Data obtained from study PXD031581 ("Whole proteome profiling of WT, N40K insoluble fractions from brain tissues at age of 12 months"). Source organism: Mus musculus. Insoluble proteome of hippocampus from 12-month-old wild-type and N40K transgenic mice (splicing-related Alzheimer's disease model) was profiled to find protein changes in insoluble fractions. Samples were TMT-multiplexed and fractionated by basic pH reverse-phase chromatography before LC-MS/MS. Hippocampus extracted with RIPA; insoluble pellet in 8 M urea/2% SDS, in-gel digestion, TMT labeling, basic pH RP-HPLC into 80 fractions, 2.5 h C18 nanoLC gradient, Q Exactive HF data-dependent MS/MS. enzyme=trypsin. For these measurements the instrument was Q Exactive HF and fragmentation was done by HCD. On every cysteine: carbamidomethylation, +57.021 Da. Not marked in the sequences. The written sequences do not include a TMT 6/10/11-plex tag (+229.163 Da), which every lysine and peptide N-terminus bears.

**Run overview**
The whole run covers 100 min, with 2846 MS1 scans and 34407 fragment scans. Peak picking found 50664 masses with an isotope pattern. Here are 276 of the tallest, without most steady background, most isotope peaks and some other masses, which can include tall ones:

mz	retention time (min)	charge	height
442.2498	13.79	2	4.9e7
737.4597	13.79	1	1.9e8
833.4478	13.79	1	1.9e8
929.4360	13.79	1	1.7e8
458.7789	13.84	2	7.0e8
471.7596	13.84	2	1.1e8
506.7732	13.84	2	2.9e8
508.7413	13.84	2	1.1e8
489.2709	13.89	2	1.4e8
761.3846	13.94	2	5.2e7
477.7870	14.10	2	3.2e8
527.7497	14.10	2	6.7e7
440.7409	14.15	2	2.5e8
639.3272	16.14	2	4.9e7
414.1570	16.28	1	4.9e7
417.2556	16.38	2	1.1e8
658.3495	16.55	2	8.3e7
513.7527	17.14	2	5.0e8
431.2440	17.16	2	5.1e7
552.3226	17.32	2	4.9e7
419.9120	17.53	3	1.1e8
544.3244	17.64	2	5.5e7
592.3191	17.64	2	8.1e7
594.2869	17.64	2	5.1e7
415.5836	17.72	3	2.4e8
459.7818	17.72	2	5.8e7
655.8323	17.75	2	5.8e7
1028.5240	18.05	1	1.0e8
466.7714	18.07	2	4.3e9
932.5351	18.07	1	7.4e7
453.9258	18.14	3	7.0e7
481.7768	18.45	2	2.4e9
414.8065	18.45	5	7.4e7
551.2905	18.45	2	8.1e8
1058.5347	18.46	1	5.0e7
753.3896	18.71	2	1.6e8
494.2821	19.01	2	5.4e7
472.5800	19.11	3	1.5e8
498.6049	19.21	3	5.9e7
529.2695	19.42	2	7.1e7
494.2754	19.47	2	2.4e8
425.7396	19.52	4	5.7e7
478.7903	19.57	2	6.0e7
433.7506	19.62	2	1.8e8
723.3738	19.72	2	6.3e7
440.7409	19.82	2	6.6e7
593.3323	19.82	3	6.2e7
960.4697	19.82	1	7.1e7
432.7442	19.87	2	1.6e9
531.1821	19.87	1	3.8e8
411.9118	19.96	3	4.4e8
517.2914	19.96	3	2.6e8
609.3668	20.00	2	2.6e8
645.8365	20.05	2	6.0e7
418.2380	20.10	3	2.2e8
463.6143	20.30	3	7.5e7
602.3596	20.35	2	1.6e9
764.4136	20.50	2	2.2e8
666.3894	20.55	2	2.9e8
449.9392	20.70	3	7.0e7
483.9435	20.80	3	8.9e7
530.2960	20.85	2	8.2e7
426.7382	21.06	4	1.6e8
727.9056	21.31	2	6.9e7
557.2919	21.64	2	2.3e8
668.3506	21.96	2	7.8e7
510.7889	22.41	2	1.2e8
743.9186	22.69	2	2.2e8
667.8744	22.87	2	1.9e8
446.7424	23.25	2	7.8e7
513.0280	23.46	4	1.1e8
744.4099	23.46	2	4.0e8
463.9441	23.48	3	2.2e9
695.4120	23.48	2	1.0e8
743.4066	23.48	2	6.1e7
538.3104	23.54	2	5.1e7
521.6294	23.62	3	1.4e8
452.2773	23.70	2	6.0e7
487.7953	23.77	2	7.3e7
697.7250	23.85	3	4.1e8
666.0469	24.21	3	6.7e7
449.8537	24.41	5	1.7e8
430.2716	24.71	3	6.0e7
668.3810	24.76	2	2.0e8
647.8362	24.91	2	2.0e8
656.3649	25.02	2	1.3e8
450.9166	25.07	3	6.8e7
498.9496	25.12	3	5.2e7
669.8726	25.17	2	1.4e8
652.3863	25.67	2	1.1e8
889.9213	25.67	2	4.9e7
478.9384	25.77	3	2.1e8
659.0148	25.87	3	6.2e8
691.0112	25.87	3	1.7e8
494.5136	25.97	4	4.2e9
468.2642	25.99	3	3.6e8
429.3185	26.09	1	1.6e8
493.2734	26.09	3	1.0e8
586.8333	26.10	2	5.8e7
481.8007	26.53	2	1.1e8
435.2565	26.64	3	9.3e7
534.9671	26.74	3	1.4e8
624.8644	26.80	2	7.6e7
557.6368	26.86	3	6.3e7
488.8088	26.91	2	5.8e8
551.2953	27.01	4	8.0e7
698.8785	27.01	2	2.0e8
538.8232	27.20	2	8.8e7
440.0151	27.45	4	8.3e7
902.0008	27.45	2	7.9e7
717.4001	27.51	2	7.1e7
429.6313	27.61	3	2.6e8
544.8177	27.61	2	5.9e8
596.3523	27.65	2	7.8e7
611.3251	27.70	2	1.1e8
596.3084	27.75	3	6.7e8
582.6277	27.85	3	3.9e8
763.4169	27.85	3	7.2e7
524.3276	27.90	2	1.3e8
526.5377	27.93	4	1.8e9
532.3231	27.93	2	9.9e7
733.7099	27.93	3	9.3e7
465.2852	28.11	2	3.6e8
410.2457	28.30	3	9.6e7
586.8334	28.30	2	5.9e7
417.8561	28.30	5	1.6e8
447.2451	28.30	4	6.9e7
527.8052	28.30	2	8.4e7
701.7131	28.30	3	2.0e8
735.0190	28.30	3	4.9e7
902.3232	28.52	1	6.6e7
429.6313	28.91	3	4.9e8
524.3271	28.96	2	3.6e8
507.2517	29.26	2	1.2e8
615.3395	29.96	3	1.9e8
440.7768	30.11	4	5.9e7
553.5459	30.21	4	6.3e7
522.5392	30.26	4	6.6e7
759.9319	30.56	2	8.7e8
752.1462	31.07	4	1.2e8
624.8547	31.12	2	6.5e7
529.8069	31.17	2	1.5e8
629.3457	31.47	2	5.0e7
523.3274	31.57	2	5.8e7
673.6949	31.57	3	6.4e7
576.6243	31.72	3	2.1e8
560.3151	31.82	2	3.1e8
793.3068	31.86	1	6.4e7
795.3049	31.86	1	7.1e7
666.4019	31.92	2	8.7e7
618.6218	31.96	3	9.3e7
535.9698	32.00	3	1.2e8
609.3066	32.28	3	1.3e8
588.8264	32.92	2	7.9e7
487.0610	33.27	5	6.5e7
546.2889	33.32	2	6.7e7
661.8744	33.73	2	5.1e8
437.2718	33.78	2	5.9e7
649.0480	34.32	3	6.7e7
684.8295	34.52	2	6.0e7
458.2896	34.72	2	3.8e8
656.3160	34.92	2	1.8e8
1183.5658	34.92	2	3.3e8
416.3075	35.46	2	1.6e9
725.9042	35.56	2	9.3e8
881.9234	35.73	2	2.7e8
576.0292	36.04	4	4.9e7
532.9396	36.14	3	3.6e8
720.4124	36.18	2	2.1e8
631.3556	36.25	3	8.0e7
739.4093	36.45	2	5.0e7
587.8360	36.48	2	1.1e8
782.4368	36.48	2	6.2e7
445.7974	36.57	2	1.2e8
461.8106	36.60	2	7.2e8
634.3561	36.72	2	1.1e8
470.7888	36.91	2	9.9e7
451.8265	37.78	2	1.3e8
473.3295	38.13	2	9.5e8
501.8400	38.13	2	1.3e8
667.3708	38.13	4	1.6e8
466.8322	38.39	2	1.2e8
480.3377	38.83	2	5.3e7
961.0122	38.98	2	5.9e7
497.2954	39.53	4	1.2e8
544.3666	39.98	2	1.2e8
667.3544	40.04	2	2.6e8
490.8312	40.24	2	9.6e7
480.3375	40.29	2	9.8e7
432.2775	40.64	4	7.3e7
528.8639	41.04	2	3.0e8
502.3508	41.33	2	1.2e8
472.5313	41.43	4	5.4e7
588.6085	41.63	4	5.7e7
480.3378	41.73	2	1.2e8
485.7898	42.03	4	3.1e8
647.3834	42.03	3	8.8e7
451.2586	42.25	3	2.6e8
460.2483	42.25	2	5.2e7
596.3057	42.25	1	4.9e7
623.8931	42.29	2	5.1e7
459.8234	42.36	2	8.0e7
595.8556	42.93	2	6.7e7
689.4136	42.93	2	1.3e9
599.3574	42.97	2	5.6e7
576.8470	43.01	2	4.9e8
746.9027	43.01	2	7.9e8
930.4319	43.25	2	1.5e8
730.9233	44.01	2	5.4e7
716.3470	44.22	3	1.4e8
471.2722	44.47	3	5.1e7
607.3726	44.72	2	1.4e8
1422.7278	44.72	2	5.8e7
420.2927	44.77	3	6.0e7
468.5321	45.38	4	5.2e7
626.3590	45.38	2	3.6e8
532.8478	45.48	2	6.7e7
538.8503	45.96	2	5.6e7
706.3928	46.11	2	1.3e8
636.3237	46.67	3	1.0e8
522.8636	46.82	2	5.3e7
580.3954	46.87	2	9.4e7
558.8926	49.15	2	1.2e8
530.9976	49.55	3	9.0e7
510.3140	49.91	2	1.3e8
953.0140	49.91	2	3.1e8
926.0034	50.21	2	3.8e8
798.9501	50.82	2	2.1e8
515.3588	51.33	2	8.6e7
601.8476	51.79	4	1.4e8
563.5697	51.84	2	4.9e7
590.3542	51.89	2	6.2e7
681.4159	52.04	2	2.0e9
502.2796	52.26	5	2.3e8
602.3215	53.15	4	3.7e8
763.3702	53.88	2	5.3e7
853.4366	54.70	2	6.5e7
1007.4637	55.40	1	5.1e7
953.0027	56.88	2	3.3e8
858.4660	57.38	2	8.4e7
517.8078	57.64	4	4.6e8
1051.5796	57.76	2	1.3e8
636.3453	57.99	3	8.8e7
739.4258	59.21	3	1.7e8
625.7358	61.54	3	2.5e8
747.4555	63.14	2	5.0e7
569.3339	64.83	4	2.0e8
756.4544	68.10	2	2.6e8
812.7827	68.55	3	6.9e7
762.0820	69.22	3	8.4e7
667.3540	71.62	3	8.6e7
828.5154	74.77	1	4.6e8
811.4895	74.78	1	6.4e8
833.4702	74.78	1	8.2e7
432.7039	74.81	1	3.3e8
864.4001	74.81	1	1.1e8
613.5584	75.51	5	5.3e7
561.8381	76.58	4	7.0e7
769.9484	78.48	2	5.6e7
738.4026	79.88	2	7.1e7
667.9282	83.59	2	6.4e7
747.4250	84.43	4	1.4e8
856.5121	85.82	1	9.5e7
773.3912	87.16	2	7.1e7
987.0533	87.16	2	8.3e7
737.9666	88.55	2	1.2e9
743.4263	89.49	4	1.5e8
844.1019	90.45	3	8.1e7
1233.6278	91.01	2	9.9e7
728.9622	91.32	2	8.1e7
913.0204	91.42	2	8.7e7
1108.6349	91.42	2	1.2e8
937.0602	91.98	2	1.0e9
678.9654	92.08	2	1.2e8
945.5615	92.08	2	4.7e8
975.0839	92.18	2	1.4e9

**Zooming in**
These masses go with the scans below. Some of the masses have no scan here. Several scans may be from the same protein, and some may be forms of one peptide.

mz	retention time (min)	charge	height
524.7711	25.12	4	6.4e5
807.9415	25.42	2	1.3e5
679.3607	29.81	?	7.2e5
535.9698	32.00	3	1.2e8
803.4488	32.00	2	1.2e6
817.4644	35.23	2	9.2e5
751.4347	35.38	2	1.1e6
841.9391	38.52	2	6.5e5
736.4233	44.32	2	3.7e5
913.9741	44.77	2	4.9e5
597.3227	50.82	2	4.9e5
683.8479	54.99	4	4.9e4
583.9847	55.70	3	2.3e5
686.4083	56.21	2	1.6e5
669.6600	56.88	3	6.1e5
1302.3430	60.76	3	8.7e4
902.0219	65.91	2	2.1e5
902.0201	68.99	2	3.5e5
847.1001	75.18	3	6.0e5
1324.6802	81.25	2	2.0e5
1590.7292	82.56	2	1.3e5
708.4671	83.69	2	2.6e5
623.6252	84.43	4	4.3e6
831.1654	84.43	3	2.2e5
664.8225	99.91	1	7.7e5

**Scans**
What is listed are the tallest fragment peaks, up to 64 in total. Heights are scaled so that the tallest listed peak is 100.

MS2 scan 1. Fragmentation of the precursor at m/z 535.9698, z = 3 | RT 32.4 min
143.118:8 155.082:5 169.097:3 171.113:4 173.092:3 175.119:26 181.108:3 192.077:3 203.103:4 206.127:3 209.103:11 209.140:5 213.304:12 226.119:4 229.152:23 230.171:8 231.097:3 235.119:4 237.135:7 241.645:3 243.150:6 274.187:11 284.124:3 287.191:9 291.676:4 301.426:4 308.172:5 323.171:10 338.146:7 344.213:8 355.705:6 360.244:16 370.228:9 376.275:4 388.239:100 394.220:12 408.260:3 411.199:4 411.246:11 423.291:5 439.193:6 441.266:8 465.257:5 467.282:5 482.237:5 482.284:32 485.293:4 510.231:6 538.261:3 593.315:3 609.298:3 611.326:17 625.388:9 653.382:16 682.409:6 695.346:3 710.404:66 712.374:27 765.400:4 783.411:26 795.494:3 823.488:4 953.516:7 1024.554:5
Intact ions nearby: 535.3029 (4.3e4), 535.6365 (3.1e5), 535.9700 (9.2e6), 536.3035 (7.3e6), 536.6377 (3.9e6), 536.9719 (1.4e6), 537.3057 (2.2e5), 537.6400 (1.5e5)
Assigned peaks:
143.12  int(GL-CO)
155.08  int(AT-H2O)
169.10  int(PA)
171.11  int(GL)
173.09  int(AT)
175.12  y1
181.11  int(AH-CO)
203.10  int(TE-CO)
206.13  y3²⁺
209.10  int(AH)
209.14  int(HV-CO)
226.12  int(PAG)
230.17  tag ion
231.10  int(TE)
237.14  int(HV)
241.65  y4²⁺
274.19  y2
287.19  b1
308.17  int(AHV)
323.17  int(PPAG)
338.15  int(EAH)
360.24  a2
370.23  b2-H2O
388.24  b2
394.22  y3-NH3
411.25  y3
439.19  int(TEAH)
465.26  y4-NH3
467.28  b3-H2O
482.28  y4
485.29  b3
593.32  y5-H2O
611.33  y5
625.39  a5
653.38  b5
682.41  a6
695.35  y6-NH3
710.40  b6
712.37  y6
765.40  y7-H2O
783.41  y7
795.49  a7
823.49  b7
953.52  y9
1024.55  y10
Call: GTPPAGLATEAHVR (99%)
From: Endonuclease domain-containing 1 protein (Endod1, Q8C522)

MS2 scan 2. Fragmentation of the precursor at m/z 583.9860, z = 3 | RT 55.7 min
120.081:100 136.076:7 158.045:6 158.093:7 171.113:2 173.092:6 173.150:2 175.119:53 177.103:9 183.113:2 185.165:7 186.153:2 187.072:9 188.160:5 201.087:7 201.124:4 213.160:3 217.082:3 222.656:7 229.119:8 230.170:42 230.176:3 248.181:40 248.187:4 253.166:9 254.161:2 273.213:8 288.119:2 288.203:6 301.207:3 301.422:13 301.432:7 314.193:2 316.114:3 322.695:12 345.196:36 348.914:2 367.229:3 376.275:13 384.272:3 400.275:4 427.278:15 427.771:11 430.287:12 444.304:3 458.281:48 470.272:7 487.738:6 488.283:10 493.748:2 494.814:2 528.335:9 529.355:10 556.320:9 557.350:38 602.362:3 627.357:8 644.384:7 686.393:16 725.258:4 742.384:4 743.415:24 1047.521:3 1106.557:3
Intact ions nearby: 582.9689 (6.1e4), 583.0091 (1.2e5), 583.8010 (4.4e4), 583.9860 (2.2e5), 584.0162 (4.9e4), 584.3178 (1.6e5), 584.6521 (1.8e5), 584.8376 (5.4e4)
Assigned peaks:
120.08  immonium F
158.09  y1-NH3
173.09  int(AE-CO)
175.12  y1
185.17  int(LV-CO)
187.07  int(EG)
201.09  int(AE)
201.12  int(VE-CO)
213.16  int(LV)
217.08  int(TD)
222.66  y3²⁺
229.12  int(VE)
230.17  tag ion
288.12  int(TDA)
314.19  y2-NH3
316.11  int(DAE)
322.70  y5²⁺
345.20  b1
427.28  y3-NH3
430.29  a2
444.30  y3
458.28  b2
470.27  int(AEIR)
529.36  a3
556.32  y4-NH3
557.35  b3
627.36  y5-NH3
644.38  y5
686.39  b4
742.38  y6-NH3
743.42  b5
1047.52  y9-NH3
1106.56  b8
Call: DLVEGFTDAEIRR (99%)
From: Chromodomain-helicase-DNA-binding protein 2 (Chd2, E9PZM4)

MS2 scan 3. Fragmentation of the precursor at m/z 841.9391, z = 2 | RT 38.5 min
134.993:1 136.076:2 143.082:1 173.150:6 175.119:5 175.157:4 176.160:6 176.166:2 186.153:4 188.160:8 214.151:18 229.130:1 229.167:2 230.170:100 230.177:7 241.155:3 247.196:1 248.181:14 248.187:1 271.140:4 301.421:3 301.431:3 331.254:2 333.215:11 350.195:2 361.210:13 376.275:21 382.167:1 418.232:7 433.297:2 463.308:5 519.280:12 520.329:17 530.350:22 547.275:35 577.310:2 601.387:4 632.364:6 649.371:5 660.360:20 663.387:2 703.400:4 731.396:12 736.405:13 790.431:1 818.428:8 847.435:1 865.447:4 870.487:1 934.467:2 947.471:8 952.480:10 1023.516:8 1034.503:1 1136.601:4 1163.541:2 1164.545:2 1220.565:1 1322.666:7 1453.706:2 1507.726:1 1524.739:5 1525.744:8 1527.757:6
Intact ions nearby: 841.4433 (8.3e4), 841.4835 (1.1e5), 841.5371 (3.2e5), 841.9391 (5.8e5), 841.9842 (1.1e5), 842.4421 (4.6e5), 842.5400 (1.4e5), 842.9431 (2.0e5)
Assigned peaks:
230.17  tag ion
333.22  a1
361.21  b1
376.28  y1
418.23  b2
463.31  y2
519.28  a3
520.33  y3
547.28  b3
632.36  a4
649.37  y4
660.36  b4
703.40  a5
731.40  b5
736.41  y5
790.43  a6
818.43  b6
847.44  y6-H2O
865.45  y6
934.47  y7-H2O
947.47  b7
952.48  y7
1023.52  y8
1034.50  b8
1136.60  y9
1163.54  b9
1164.55  b9+i
1220.57  b10
1322.67  y11
Call: MGELASESQ[+0.9840]GSK (99%)
From: BAR/IMD domain-containing adapter protein 2 (Baiap2, Q8BKX1)

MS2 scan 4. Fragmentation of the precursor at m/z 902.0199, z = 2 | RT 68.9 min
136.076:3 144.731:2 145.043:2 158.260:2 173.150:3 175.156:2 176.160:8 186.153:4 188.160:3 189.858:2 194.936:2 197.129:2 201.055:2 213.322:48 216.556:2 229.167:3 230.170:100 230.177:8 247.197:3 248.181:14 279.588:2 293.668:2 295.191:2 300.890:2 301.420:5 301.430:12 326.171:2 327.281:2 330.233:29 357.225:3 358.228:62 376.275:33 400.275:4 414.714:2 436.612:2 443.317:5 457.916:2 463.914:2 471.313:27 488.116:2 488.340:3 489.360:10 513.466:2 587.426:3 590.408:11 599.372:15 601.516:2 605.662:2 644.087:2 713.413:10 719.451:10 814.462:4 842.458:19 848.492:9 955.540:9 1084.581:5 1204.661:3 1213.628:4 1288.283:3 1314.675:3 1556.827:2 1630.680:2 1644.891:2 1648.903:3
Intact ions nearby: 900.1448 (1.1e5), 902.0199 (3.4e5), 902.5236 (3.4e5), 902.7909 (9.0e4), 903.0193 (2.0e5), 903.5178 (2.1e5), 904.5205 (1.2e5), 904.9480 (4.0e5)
Assigned peaks:
230.17  tag ion
330.23  a1
358.23  b1
376.28  y1
443.32  a2
471.31  b2
489.36  y2
590.41  y3
599.37  b3
713.41  b4
719.45  y4
814.46  a5
842.46  b5
848.49  y5
955.54  b6
1084.58  b7
1204.66  y8
1213.63  b8
1314.68  b9
Call: QIQNQ[+0.9840]LEETLK (98%)
From: BAR/IMD domain-containing adapter protein 2 (Baiap2, Q8BKX1)

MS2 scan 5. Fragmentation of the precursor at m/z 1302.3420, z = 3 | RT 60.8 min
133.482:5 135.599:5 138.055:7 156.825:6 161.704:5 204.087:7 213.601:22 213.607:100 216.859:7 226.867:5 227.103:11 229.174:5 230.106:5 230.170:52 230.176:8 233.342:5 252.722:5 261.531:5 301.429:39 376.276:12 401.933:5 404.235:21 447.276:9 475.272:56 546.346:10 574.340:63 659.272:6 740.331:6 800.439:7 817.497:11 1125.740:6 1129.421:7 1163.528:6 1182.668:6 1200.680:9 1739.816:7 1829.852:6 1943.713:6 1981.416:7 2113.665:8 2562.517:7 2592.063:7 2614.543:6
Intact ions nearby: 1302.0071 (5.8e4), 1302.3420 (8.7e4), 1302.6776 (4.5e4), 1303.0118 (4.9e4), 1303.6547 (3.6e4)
Assigned peaks:
230.17  tag ion
376.28  y1
404.24  b2
447.28  a3
475.27  b3
546.35  a4
574.34  b4
659.27  int(PEMSVD)
800.44  b6
817.50  y6
1182.67  y10-H2O
1200.68  y10
Call: SSAVPEMSVDYNPEPSPAEEKPGQTPTSGVK at M+2 (60%)
From: Protein unc-79 homolog (Unc79, Q0KK59), if the peptide is right

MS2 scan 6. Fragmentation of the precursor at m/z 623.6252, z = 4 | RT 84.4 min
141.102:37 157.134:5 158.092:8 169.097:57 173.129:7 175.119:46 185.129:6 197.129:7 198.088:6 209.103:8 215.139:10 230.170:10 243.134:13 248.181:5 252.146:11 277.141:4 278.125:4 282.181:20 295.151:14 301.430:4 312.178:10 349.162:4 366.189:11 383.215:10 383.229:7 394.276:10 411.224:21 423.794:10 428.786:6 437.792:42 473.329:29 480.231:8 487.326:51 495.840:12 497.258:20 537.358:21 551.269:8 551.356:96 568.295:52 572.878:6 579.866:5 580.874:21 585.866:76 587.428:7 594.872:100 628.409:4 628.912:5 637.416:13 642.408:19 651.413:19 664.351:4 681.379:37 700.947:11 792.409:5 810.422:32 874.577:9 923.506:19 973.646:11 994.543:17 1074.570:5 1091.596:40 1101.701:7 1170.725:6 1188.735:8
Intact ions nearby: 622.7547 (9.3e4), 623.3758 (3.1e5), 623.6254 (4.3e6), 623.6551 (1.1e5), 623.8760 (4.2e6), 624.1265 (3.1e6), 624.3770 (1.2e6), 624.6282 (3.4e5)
Assigned peaks:
141.10  int(PA-CO)
157.13  int(AL-CO)
158.09  y1-NH3
169.10  int(PA)
175.12  y1
185.13  int(AL)
197.13  int(VP)
209.10  int(AH)
215.14  int(LE-CO)
230.17  tag ion
243.13  int(LE)
282.18  int(PAL)
295.15  y2-NH3
312.18  y2
366.19  y3-NH3
383.22  y3
394.28  b3²⁺
411.22  int(PALE)
428.79  b4-H2O²⁺
437.79  b4²⁺
480.23  y4-NH3
487.33  b5²⁺
497.26  y4
551.27  y5-NH3
551.36  b6²⁺
568.30  y5
585.87  b7-H2O²⁺
587.43  b1
594.87  b7²⁺
642.41  b8-H2O²⁺
651.41  b8²⁺
664.35  y6-NH3
681.38  y6
700.95  b9²⁺
792.41  y7-H2O
810.42  y7
874.58  b4
923.51  y8
973.65  b5
994.54  y9
1074.57  y10-NH3
1091.60  y10
1101.70  b6
1170.73  b7-H2O
1188.74  b7
Call: KISSVQSIVPALEIANAHR (99%)
From: 60 kDa heat shock protein, mitochondrial (Hspd1, P63038)

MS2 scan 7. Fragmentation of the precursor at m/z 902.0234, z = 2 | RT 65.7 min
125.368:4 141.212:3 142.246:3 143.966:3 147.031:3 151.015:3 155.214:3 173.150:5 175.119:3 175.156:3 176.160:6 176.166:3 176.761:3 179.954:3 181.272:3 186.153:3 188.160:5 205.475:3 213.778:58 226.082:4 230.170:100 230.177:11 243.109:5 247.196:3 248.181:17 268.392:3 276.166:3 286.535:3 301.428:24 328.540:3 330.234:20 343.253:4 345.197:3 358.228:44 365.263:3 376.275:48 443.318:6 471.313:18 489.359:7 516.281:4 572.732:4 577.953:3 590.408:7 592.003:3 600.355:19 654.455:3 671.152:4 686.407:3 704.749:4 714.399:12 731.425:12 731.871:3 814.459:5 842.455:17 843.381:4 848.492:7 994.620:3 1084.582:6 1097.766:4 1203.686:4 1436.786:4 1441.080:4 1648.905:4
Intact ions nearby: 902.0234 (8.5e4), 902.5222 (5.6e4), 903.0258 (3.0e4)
The same precursor as scan 4, but 3 min earlier. A modification may sit on another residue here, which would move the fragments between the two sites. Shared peaks include that scan's b1, b2, b5, b7, y1, y2, y3 and y5.
Assigned peaks:
230.17  tag ion
330.23  a1
358.23  b1
376.28  y1
443.32  a2
471.31  b2
489.36  y2
590.41  y3
600.36  b3
686.41  a4
714.40  b4
814.46  a5
842.46  b5
848.49  y5
1084.58  b7
1203.69  y8
Call: QIQ[+0.9840]NQLEETLK (99%)
From: BAR/IMD domain-containing adapter protein 2 (Baiap2, Q8BKX1)

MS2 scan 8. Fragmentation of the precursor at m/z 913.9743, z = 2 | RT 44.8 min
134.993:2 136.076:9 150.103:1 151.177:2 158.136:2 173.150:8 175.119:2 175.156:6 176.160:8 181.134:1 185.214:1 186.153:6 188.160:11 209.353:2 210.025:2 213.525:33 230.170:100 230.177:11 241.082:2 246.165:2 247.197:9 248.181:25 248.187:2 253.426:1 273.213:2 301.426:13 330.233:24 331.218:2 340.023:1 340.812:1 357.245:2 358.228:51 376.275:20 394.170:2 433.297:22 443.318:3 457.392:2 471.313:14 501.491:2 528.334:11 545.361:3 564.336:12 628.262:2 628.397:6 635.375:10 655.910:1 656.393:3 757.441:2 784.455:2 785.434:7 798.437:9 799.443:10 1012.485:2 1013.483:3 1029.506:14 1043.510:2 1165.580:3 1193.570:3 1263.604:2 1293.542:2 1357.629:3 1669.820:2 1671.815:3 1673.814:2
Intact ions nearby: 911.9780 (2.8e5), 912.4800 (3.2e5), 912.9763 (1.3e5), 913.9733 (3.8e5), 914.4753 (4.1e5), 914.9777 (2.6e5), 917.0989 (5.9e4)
Assigned peaks:
136.08  immonium Y
230.17  tag ion
330.23  a1
358.23  b1
376.28  y1
433.30  y2
443.32  a2
471.31  b2
528.33  b3
564.34  y3
628.40  a4
635.38  y4
656.39  b4
757.44  a5
785.43  b5
798.44  y5
1012.49  b7-NH3
1029.51  b7
1263.60  b9
Call: QLGQEEDYAMGK (99%)
From: G protein-coupled receptor kinase 3 (Grk3, Q3UYH7)

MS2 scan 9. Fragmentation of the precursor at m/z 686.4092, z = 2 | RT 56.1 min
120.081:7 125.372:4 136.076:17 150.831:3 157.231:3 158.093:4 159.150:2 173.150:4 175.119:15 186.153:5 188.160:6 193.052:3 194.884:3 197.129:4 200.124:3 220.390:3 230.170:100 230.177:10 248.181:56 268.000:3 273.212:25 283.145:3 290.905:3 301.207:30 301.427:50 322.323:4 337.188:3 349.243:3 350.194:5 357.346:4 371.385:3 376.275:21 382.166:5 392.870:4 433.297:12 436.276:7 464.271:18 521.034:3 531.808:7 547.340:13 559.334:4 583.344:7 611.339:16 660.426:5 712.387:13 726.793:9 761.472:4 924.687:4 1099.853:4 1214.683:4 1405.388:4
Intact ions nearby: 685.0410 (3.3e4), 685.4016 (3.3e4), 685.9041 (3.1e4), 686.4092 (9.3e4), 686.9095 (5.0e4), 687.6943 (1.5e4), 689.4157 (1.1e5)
Assigned peaks:
120.08  immonium F
136.08  immonium Y
230.17  tag ion
273.21  a1
301.21  b1
376.28  y1
433.30  y2
436.28  a2
464.27  b2
547.34  y3
583.34  a3
611.34  b3
660.43  y4
712.39  b4
761.47  y5
Call: AYFTLNGK (99%)
From: tRNA (carboxymethyluridine(34)-5-O)-methyltransferase ALKBH8 (Alkbh8, Q80Y20)

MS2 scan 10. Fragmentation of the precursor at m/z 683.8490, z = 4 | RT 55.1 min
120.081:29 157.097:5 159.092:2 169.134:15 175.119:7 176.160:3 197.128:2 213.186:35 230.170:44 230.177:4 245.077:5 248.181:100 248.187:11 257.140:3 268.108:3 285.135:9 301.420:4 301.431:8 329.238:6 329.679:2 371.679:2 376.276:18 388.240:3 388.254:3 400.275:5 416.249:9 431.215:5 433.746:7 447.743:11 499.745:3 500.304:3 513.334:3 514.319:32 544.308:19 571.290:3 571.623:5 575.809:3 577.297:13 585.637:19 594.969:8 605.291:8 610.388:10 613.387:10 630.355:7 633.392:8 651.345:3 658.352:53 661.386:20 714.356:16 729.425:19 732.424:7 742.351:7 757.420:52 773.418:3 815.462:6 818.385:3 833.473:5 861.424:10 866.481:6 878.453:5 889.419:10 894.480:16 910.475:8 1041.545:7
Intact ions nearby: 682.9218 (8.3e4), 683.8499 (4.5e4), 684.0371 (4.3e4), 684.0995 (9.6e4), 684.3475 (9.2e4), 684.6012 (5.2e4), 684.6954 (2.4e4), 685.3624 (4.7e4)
Assigned peaks:
120.08  immonium F
230.17  tag ion
329.24  b1
376.28  y1
400.28  b2
513.33  y2
514.32  b3
610.39  y3
633.39  a4
661.39  b4
732.42  b5
815.46  b6-H2O
833.47  b6
Call: VANFATMEDEEELEERPHK (99%)
From: Chromodomain-helicase-DNA-binding protein 2 (Chd2, E9PZM4)

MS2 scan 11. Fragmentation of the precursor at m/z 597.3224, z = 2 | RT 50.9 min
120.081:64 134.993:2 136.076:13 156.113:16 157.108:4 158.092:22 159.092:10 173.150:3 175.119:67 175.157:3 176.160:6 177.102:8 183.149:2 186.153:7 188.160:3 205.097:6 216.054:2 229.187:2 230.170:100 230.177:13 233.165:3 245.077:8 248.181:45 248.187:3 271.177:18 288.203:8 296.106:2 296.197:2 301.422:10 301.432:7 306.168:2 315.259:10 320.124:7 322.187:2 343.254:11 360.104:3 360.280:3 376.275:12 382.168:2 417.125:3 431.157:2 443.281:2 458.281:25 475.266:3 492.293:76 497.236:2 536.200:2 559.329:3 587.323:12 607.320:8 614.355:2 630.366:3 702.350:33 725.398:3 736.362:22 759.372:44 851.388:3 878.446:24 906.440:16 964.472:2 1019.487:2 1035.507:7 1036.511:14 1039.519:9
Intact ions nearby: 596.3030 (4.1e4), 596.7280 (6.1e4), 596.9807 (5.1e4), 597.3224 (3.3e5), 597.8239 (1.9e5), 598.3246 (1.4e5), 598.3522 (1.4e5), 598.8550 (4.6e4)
Assigned peaks:
120.08  immonium F
157.11  y1-H2O
158.09  y1-NH3
175.12  y1
177.10  int(GF-CO)
205.10  int(GF)
230.17  tag ion
245.08  int(DE)
271.18  y2-NH3
288.20  y2
315.26  a1
320.12  int(DGF)
343.25  b1
360.10  int(DED)
417.13  int(DEDG)
458.28  b2
475.27  y4-NH3
492.29  y4
559.33  a3
587.32  b3
607.32  y5
702.35  b4
736.36  y6
759.37  b5
851.39  y7
878.45  a6
906.44  b6
Call: LDEDGFLR (99%)
From: Teneurin-3 (Tenm3, Q9WTS6)

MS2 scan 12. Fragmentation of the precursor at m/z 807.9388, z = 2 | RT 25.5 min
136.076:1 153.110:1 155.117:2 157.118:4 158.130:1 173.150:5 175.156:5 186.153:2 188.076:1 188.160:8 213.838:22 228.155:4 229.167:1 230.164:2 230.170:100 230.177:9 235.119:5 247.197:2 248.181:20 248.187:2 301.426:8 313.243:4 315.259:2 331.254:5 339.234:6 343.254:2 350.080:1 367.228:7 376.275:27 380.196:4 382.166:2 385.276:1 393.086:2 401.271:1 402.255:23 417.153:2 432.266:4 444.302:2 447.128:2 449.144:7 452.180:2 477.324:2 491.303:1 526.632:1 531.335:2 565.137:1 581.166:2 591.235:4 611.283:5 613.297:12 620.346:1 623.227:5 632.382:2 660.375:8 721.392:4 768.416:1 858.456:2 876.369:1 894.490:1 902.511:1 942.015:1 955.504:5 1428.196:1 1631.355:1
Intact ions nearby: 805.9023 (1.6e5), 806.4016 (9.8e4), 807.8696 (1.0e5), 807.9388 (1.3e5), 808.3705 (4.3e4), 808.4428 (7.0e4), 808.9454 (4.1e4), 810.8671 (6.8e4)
Assigned peaks:
230.17  tag ion
315.26  a1
343.25  b1
376.28  y1
444.30  b2
491.30  y2
531.34  b3
620.35  y3
632.38  a4
660.38  b4
721.39  y4
858.46  y5
894.49  b6
955.50  y6
Call: LTSEPHTEDK (99%)
From: Ataxin-10 (Atxn10, P28658)

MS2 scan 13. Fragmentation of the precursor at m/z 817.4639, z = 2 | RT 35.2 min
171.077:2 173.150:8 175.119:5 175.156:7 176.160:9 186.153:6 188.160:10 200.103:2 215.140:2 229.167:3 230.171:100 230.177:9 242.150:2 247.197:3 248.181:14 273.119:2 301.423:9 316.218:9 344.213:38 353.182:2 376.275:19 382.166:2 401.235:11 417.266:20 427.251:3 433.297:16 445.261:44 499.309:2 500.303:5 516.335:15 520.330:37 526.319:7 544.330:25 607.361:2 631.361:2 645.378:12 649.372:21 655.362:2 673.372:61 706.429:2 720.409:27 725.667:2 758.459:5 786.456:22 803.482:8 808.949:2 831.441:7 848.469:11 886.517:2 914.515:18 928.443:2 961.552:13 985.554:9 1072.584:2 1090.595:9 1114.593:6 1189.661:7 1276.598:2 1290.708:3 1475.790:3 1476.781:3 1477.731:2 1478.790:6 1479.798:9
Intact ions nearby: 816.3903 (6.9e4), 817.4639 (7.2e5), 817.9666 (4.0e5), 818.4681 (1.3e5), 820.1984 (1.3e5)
Assigned peaks:
200.10  int(QA)
230.17  tag ion
242.15  int(LQ)
316.22  a1
344.21  b1
376.28  y1
417.27  a2
427.25  b2-H2O
433.30  y2
445.26  b2
516.34  a3
520.33  y3
526.32  b3-H2O
544.33  b3
631.36  y4-H2O
645.38  a4
649.37  y4
655.36  b4-H2O
673.37  b4
720.41  y5
758.46  a5
786.46  b5
808.95  precursor-NH3²⁺
831.44  y6-NH3
848.47  y6
886.52  a6
914.52  b6
961.55  y7
985.55  b7
1072.58  y8-H2O
1090.60  y8
1114.59  b8
1189.66  y9
1290.71  y10
Call: NTVELQAESGK (99%)
From: Protein phosphatase 1G (Ppm1g, Q61074)

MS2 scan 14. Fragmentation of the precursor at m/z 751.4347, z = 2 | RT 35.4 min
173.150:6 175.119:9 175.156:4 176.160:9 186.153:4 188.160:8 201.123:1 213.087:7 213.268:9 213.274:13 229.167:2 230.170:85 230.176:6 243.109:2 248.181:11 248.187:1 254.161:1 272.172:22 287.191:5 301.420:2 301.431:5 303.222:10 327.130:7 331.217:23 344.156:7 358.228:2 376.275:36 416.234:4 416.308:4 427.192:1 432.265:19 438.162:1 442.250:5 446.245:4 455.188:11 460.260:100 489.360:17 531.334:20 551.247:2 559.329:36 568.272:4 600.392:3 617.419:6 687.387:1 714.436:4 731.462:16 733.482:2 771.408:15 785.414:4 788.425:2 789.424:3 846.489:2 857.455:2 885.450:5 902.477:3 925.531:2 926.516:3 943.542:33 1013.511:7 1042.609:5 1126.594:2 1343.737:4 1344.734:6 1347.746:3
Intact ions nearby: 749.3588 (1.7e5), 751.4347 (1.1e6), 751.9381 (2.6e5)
Assigned peaks:
213.09  int(PD)
230.17  tag ion
243.11  int(NQ)
303.22  a1
327.13  int(PDN)
331.22  b1
376.28  y1
432.27  a2
442.25  b2-H2O
455.19  int(PDNQ)
460.26  b2
489.36  y2
531.33  a3
559.33  b3
568.27  int(PDNQL)
600.39  y3-NH3
617.42  y3
714.44  y4-NH3
731.46  y4
771.41  b5
846.49  y5
857.46  a6
885.45  b6
925.53  y6-H2O
926.52  y6-NH3
943.54  y6
1013.51  b7
1042.61  y7
1126.59  b8
Call: TEVPDNQLK (99%)
From: Protein unc-79 homolog (Unc79, Q0KK59)

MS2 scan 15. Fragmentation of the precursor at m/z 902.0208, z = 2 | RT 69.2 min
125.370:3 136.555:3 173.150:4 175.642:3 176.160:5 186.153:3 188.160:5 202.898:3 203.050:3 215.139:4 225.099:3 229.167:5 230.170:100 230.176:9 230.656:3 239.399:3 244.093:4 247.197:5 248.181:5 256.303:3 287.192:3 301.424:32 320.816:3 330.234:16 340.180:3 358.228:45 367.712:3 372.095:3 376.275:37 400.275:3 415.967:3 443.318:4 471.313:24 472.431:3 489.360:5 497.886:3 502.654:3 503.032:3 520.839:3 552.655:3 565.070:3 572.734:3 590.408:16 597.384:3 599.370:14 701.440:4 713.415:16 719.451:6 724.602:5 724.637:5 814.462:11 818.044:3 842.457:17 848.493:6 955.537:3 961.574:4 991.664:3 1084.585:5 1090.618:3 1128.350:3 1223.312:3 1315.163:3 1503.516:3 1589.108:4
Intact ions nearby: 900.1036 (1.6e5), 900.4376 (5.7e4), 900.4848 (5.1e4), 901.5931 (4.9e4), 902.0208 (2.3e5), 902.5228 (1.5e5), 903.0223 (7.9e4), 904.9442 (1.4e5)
The same precursor as scan 4 and at about the same time. Shared peaks include scan 4's b5, b6, b7, y1, y2, y3, y4 and y5.
Assigned peaks:
215.14  int(TL)
230.17  tag ion
244.09  int(NQ[+0.9840])
330.23  a1
358.23  b1
376.28  y1
443.32  a2
471.31  b2
489.36  y2
590.41  y3
599.37  b3
701.44  y4-H2O
713.42  b4
719.45  y4
814.46  a5
842.46  b5
848.49  y5
955.54  b6
961.57  y6
1084.59  b7
1090.62  y7
Call: QIQNQ[+0.9840]LEETLK (99%)
From: BAR/IMD domain-containing adapter protein 2 (Baiap2, Q8BKX1)

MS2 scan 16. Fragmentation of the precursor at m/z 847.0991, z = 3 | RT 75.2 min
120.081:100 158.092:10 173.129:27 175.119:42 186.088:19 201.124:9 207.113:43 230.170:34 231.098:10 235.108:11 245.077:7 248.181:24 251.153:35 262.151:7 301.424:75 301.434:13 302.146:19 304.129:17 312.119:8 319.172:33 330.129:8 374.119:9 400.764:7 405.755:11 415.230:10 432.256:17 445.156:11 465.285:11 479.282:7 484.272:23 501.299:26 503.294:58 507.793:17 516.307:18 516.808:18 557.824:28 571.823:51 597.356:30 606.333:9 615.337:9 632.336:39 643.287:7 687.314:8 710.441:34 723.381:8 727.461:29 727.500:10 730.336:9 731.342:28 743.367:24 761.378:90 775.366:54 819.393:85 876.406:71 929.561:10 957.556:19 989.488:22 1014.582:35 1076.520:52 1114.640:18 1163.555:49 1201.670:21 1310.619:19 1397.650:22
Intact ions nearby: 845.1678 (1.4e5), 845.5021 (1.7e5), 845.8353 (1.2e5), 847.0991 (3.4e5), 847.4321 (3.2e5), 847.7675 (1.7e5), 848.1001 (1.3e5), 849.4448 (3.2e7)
Assigned peaks:
120.08  immonium F
158.09  y1-NH3
173.13  int(SL-CO)
175.12  y1
186.09  int(GQ)
201.12  int(SL)
207.11  int(SF-CO)
230.17  tag ion
231.10  int(TE)
235.11  int(SF)
245.08  int(DE)
251.15  b2²⁺
262.15  y2
302.15  y3-NH3
312.12  int(EEA-H2O)
319.17  y3
330.13  int(EEA)
374.12  int(DEE)
405.76  b5-H2O²⁺
415.23  y4-NH3
432.26  y4
445.16  int(DEEA)
479.28  b6²⁺
484.27  b2-NH3
501.30  b2
503.29  y5
507.79  b7²⁺
571.82  b8²⁺
597.36  b3-NH3
606.33  b9-H2O²⁺
615.34  b9²⁺
632.34  y6
710.44  b4-NH3
723.38  b11-H2O²⁺
727.46  b4
743.37  y7-H2O
761.38  y7
876.41  y8
929.56  a6
957.56  b6
989.49  y9
1014.58  b7
1076.52  y10
1163.56  y11
1310.62  y12
1397.65  y13
Call: RDLLTEGQSFSSLDEEALGSR (99%)
From: Phosphatidylinositol 4-phosphate 5-kinase type-1 beta (Pip5k1b, P70181)

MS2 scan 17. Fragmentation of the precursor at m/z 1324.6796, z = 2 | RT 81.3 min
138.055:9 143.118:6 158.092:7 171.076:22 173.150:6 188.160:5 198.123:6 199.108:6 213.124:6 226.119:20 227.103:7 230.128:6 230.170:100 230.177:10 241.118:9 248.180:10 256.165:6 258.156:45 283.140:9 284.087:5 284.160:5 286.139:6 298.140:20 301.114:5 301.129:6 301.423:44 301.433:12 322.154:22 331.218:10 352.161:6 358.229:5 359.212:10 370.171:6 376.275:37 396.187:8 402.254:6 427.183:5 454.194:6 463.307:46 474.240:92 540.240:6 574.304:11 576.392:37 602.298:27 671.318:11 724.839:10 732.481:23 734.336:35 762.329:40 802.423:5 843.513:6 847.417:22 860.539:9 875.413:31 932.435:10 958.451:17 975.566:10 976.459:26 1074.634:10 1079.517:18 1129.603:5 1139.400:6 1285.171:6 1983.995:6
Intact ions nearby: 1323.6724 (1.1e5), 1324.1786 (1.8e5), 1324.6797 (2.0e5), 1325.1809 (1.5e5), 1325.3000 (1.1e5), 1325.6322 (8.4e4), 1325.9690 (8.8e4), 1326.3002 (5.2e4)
Assigned peaks:
199.11  int(TP)
227.10  int(PE)
230.17  tag ion
298.14  int(PEA)
301.11  int(DQG)
331.22  a1
359.21  b1
376.28  y1
463.31  y2
474.24  b2
574.30  a3
576.39  y3
602.30  b3
732.48  y5
734.34  a4
762.33  b4
843.51  y6-NH3
847.42  a5
860.54  y6
875.41  b5
958.45  b6-H2O
975.57  y7
976.46  b6
1074.63  y8
Call: EDQCLTPEAWN[+0.9840]VDQGVISK (50%) / EDQCLTPEAWNVDQGVISK at M+1 (40%)
From: Striatin (Strn, O55106)

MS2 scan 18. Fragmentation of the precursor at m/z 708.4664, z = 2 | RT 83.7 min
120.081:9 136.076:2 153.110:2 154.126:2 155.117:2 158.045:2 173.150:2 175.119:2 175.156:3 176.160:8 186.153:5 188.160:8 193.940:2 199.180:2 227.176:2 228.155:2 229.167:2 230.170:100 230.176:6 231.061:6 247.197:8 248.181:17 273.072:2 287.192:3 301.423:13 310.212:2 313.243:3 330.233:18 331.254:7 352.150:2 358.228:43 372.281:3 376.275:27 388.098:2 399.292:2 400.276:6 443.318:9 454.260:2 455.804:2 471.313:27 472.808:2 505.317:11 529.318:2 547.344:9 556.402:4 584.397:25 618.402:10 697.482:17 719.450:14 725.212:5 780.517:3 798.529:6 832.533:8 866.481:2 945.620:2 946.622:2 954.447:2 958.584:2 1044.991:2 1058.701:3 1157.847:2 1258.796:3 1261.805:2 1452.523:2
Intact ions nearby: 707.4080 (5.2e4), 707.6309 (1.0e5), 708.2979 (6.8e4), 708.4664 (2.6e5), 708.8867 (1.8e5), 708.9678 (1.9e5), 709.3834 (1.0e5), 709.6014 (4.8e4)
Assigned peaks:
199.18  int(LL-CO)
227.18  int(LL)
230.17  tag ion
330.23  a1
358.23  b1
376.28  y1
443.32  a2
471.31  b2
505.32  y2
556.40  a3
584.40  b3
618.40  y3
697.48  b4
719.45  y4
780.52  b5-H2O
798.53  b5
832.53  y5
945.62  y6
946.62  y6+i
1058.70  y7
Call: QLLLTLEK (99%)
From: tRNA (carboxymethyluridine(34)-5-O)-methyltransferase ALKBH8 (Alkbh8, Q80Y20)

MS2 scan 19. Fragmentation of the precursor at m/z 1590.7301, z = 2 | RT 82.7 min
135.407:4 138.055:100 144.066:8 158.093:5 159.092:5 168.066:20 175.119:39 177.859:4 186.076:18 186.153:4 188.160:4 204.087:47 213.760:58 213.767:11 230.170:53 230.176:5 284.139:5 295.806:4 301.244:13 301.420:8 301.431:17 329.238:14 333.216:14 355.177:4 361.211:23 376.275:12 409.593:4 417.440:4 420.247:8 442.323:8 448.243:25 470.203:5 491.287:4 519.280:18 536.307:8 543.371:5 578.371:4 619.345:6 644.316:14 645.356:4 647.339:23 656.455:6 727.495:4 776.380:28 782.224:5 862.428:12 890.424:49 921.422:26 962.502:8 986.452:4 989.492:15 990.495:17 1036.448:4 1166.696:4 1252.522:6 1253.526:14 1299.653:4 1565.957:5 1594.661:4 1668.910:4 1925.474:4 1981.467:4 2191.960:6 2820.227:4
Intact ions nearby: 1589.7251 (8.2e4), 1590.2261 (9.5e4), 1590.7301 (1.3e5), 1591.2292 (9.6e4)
Assigned peaks:
158.09  y1-NH3
159.09  immonium W
175.12  y1
230.17  tag ion
333.22  a1
355.18  int(PWA)
361.21  b1
420.25  a2
448.24  b2
470.20  int(PWAD)
491.29  a3
519.28  b3
619.35  a4
644.32  y5
647.34  b4
776.38  b5
862.43  a6
890.42  b6
921.42  y7
989.49  b7
990.50  b7+i
1036.45  y8
1252.52  y10
1253.53  y10+i
Call: MSAQENVPVMNGVAGPDSEDYNPWADR at M+2 (80%) / MSAQENVPVMN[+0.9840]GVAGPDSEDYNPWADR at M+1 (10%)
From: BAR/IMD domain-containing adapter protein 2 (Baiap2, Q8BKX1)

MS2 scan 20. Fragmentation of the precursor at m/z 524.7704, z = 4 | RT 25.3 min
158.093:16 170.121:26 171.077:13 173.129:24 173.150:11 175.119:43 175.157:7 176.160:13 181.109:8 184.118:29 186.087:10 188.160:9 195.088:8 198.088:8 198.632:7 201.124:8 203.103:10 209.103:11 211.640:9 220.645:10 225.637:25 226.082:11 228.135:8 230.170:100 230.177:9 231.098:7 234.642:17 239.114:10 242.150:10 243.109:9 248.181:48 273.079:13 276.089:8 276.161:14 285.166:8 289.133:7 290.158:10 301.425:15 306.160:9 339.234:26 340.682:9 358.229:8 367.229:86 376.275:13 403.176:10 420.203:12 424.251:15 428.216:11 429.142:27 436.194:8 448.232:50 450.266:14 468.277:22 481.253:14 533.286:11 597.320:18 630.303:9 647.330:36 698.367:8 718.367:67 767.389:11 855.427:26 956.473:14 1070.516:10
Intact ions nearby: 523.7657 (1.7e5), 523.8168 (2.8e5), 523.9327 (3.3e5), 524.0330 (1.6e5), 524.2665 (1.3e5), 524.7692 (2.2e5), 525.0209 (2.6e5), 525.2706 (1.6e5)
Assigned peaks:
158.09  y1-NH3
173.13  int(SL-CO)
175.12  y1
181.11  int(HA-CO)
184.12  b1²⁺
186.09  int(AN)
201.12  int(SL)
203.10  int(TE-CO)
209.10  int(HA)
225.64  b2-H2O²⁺
228.14  int(NL)
230.17  tag ion
231.10  int(TE)
234.64  b2²⁺
239.11  int(TH)
242.15  int(LQ)
243.11  int(QN)
289.13  y2-NH3
290.16  b3-H2O²⁺
306.16  y2
339.23  a1
340.68  b4-H2O²⁺
367.23  b1
403.18  y3-NH3
420.20  y3
428.22  y7²⁺
450.27  b2-H2O
468.28  b2
533.29  y4
597.32  b3
630.30  y5-NH3
647.33  y5
698.37  b4
718.37  y6
767.39  b5-H2O
855.43  y7
956.47  y8
1070.52  y9
Call: HTETSLQNTHANLNMR (99%)
From: Gamma-aminobutyric acid receptor subunit alpha-4 (Gabra4, Q9D6F4)

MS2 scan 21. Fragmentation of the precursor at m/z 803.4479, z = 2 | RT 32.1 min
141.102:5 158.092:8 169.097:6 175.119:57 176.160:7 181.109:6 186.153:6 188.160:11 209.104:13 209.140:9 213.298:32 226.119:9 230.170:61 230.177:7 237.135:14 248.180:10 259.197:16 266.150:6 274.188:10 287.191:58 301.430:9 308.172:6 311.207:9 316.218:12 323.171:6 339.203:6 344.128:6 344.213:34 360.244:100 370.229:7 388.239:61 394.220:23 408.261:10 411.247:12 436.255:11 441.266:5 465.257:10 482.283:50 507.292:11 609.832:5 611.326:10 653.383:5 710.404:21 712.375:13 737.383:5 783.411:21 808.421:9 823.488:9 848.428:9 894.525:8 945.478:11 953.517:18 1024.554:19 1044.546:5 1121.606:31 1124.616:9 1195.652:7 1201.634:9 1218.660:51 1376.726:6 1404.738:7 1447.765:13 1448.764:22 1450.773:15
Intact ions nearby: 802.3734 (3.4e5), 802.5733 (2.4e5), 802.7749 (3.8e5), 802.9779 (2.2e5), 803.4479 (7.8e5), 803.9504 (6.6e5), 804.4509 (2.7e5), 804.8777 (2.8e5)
The same neutral mass as scan 1, at another charge and at about the same time. Recurring here: that scan's y2, y3, y4, y5, y6, y7, y9 and y10.
Assigned peaks:
141.10  int(PA-CO)
158.09  y1-NH3
169.10  int(PA)
175.12  y1
181.11  int(AH-CO)
209.10  int(AH)
209.14  int(HV-CO)
226.12  int(PAG)
230.17  tag ion
237.14  int(HV)
259.20  a1
266.15  int(PPA)
274.19  y2
287.19  b1
308.17  int(AHV)
323.17  int(PPAG)
339.20  int(PAGL)
360.24  a2
370.23  b2-H2O
388.24  b2
394.22  y3-NH3
411.25  y3
436.26  int(PPAGL)
465.26  y4-NH3
482.28  y4
507.29  int(PPAGLA)
609.83  y12²⁺
611.33  y5
653.38  b5
710.40  b6
712.38  y6
783.41  y7
823.49  b7
894.53  b8
953.52  y9
1024.55  y10
1121.61  y11
1124.62  b10
1195.65  b11
1201.63  y12-NH3
1218.66  y12
Call: GTPPAGLATEAHVR (99%)
From: Endonuclease domain-containing 1 protein (Endod1, Q8C522)

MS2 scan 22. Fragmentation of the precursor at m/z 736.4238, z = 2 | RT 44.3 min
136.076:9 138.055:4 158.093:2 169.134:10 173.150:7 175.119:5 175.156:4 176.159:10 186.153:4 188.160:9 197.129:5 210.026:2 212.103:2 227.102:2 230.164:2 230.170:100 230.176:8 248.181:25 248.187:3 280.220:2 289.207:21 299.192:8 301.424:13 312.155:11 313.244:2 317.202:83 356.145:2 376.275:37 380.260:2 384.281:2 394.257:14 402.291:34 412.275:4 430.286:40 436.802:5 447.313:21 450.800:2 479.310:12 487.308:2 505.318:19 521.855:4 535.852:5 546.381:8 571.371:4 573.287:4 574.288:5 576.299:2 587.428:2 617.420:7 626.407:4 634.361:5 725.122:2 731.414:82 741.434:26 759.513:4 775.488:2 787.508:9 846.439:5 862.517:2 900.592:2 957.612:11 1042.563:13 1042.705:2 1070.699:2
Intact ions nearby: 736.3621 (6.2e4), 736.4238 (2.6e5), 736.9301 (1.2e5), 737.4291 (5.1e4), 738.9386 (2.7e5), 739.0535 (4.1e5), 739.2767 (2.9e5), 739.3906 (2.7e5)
Assigned peaks:
169.13  int(PV-CO)
197.13  int(PV)
227.10  int(PE)
230.17  tag ion
289.21  a1
312.16  int(PVD)
317.20  b1
356.15  int(PEE)
376.28  y1
402.29  a2
412.28  b2-H2O
430.29  b2
487.31  y2-H2O
505.32  y2
626.41  b4
634.36  y3
731.41  y4
741.43  b5
846.44  y5
1042.56  y7
Call: SIPVDPEEK (99%)
From: Chromodomain-helicase-DNA-binding protein 2 (Chd2, E9PZM4)
Likely interfering peptide: KAEIGIAM[+15.9949]GSGTAVAK (3+, m/z 736.44): y2 447.31, y3 546.38, y4 617.42, y6 775.49, b3 787.51, y7 862.52, b4 900.59, b5 957.61, b6 1070.70

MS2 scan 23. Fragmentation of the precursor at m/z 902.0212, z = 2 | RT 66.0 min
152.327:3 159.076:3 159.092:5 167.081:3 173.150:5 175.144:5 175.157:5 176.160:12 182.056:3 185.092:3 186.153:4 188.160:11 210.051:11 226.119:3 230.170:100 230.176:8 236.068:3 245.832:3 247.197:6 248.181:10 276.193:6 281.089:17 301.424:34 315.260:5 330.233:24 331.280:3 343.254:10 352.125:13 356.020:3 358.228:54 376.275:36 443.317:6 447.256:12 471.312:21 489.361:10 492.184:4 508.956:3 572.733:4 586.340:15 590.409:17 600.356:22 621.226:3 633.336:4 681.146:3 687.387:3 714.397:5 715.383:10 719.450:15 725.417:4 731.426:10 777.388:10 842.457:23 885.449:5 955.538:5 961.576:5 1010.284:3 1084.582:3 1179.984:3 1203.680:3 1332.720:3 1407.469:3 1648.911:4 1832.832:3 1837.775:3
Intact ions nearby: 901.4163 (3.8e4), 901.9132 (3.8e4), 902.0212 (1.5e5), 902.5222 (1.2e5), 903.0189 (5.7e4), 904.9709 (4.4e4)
The same precursor as scan 15, but 3 min earlier. A modification may sit on another residue here, which would move the fragments between the two sites. Recurring here: scan 15's b5, b6, b7, y1, y2, y3, y4 and y6.
Assigned peaks:
230.17  tag ion
330.23  a1
358.23  b1
376.28  y1
443.32  a2
471.31  b2
489.36  y2
590.41  y3
600.36  b3
714.40  b4
719.45  y4
842.46  b5
955.54  b6
961.58  y6
1084.58  b7
1203.68  y8
1332.72  y9
Call: QIQ[+0.9840]NQLEETLK (99%)
From: BAR/IMD domain-containing adapter protein 2 (Baiap2, Q8BKX1)

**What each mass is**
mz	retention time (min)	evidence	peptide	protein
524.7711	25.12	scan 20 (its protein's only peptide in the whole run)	HTETSLQNTHANLNMR	Gabra4 (rests on one peptide)
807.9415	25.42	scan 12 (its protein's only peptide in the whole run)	LTSEPHTEDK	Atxn10 (rests on one peptide)
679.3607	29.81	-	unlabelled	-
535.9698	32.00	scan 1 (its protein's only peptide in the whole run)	GTPPAGLATEAHVR	Endod1 (rests on one peptide)
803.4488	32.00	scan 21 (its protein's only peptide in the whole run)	GTPPAGLATEAHVR	Endod1 (rests on one peptide)
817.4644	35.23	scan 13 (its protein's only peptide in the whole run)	NTVELQAESGK	Ppm1g (rests on one peptide)
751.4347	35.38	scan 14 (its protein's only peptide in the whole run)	TEVPDNQLK	Unc79 (rests on one peptide)
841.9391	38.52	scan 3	MGELASESQ[+0.9840]GSK	Baiap2
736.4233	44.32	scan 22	SIPVDPEEK	Chd2
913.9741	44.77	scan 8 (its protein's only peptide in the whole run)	QLGQEEDYAMGK	Grk3 (rests on one peptide)
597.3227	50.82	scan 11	LDEDGFLR	Tenm3
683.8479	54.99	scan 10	VANFATMEDEEELEERPHK	Chd2
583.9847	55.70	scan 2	DLVEGFTDAEIRR	Chd2
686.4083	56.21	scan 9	AYFTLNGK	Alkbh8
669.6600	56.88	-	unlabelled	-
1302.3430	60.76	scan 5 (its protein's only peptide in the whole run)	SSAVPEMSVDYNPEPSPAEEKPGQTPTSGVK at M+2 (uncertain)	Unc79, if the peptide is right (rests on one peptide)
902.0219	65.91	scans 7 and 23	QIQ[+0.9840]NQLEETLK	Baiap2
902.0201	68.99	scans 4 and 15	QIQNQ[+0.9840]LEETLK	Baiap2
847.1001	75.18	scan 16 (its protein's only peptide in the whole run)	RDLLTEGQSFSSLDEEALGSR	Pip5k1b (rests on one peptide)
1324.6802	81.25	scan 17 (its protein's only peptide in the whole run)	EDQCLTPEAWN[+0.9840]VDQGVISK (uncertain)	Strn (rests on one peptide)
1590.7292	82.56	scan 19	MSAQENVPVMNGVAGPDSEDYNPWADR at M+2 (uncertain)	Baiap2
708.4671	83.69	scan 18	QLLLTLEK	Alkbh8
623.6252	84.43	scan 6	KISSVQSIVPALEIANAHR	Hspd1
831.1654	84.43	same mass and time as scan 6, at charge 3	KISSVQSIVPALEIANAHR	Hspd1
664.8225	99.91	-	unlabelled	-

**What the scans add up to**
- Scans 2, 10 and 22: 3 peptides of Chromodomain-helicase-DNA-binding protein 2 (Chd2, E9PZM4). These scans cover residues 1023-1041, 1126-1138 and 1235-1243 of its 1827 residues.
- Scans 3, 4, 7, 15, 19 and 23: 3 peptides of BAR/IMD domain-containing adapter protein 2 (Baiap2, Q8BKX1). These scans cover residues 59-70, 85-95 and 291-317 of its 535 residues.
- Scans 9 and 18: 2 peptides of tRNA (carboxymethyluridine(34)-5-O)-methyltransferase ALKBH8 (Alkbh8, Q80Y20). These scans cover residues 60-67 and 96-103 of its 664 residues.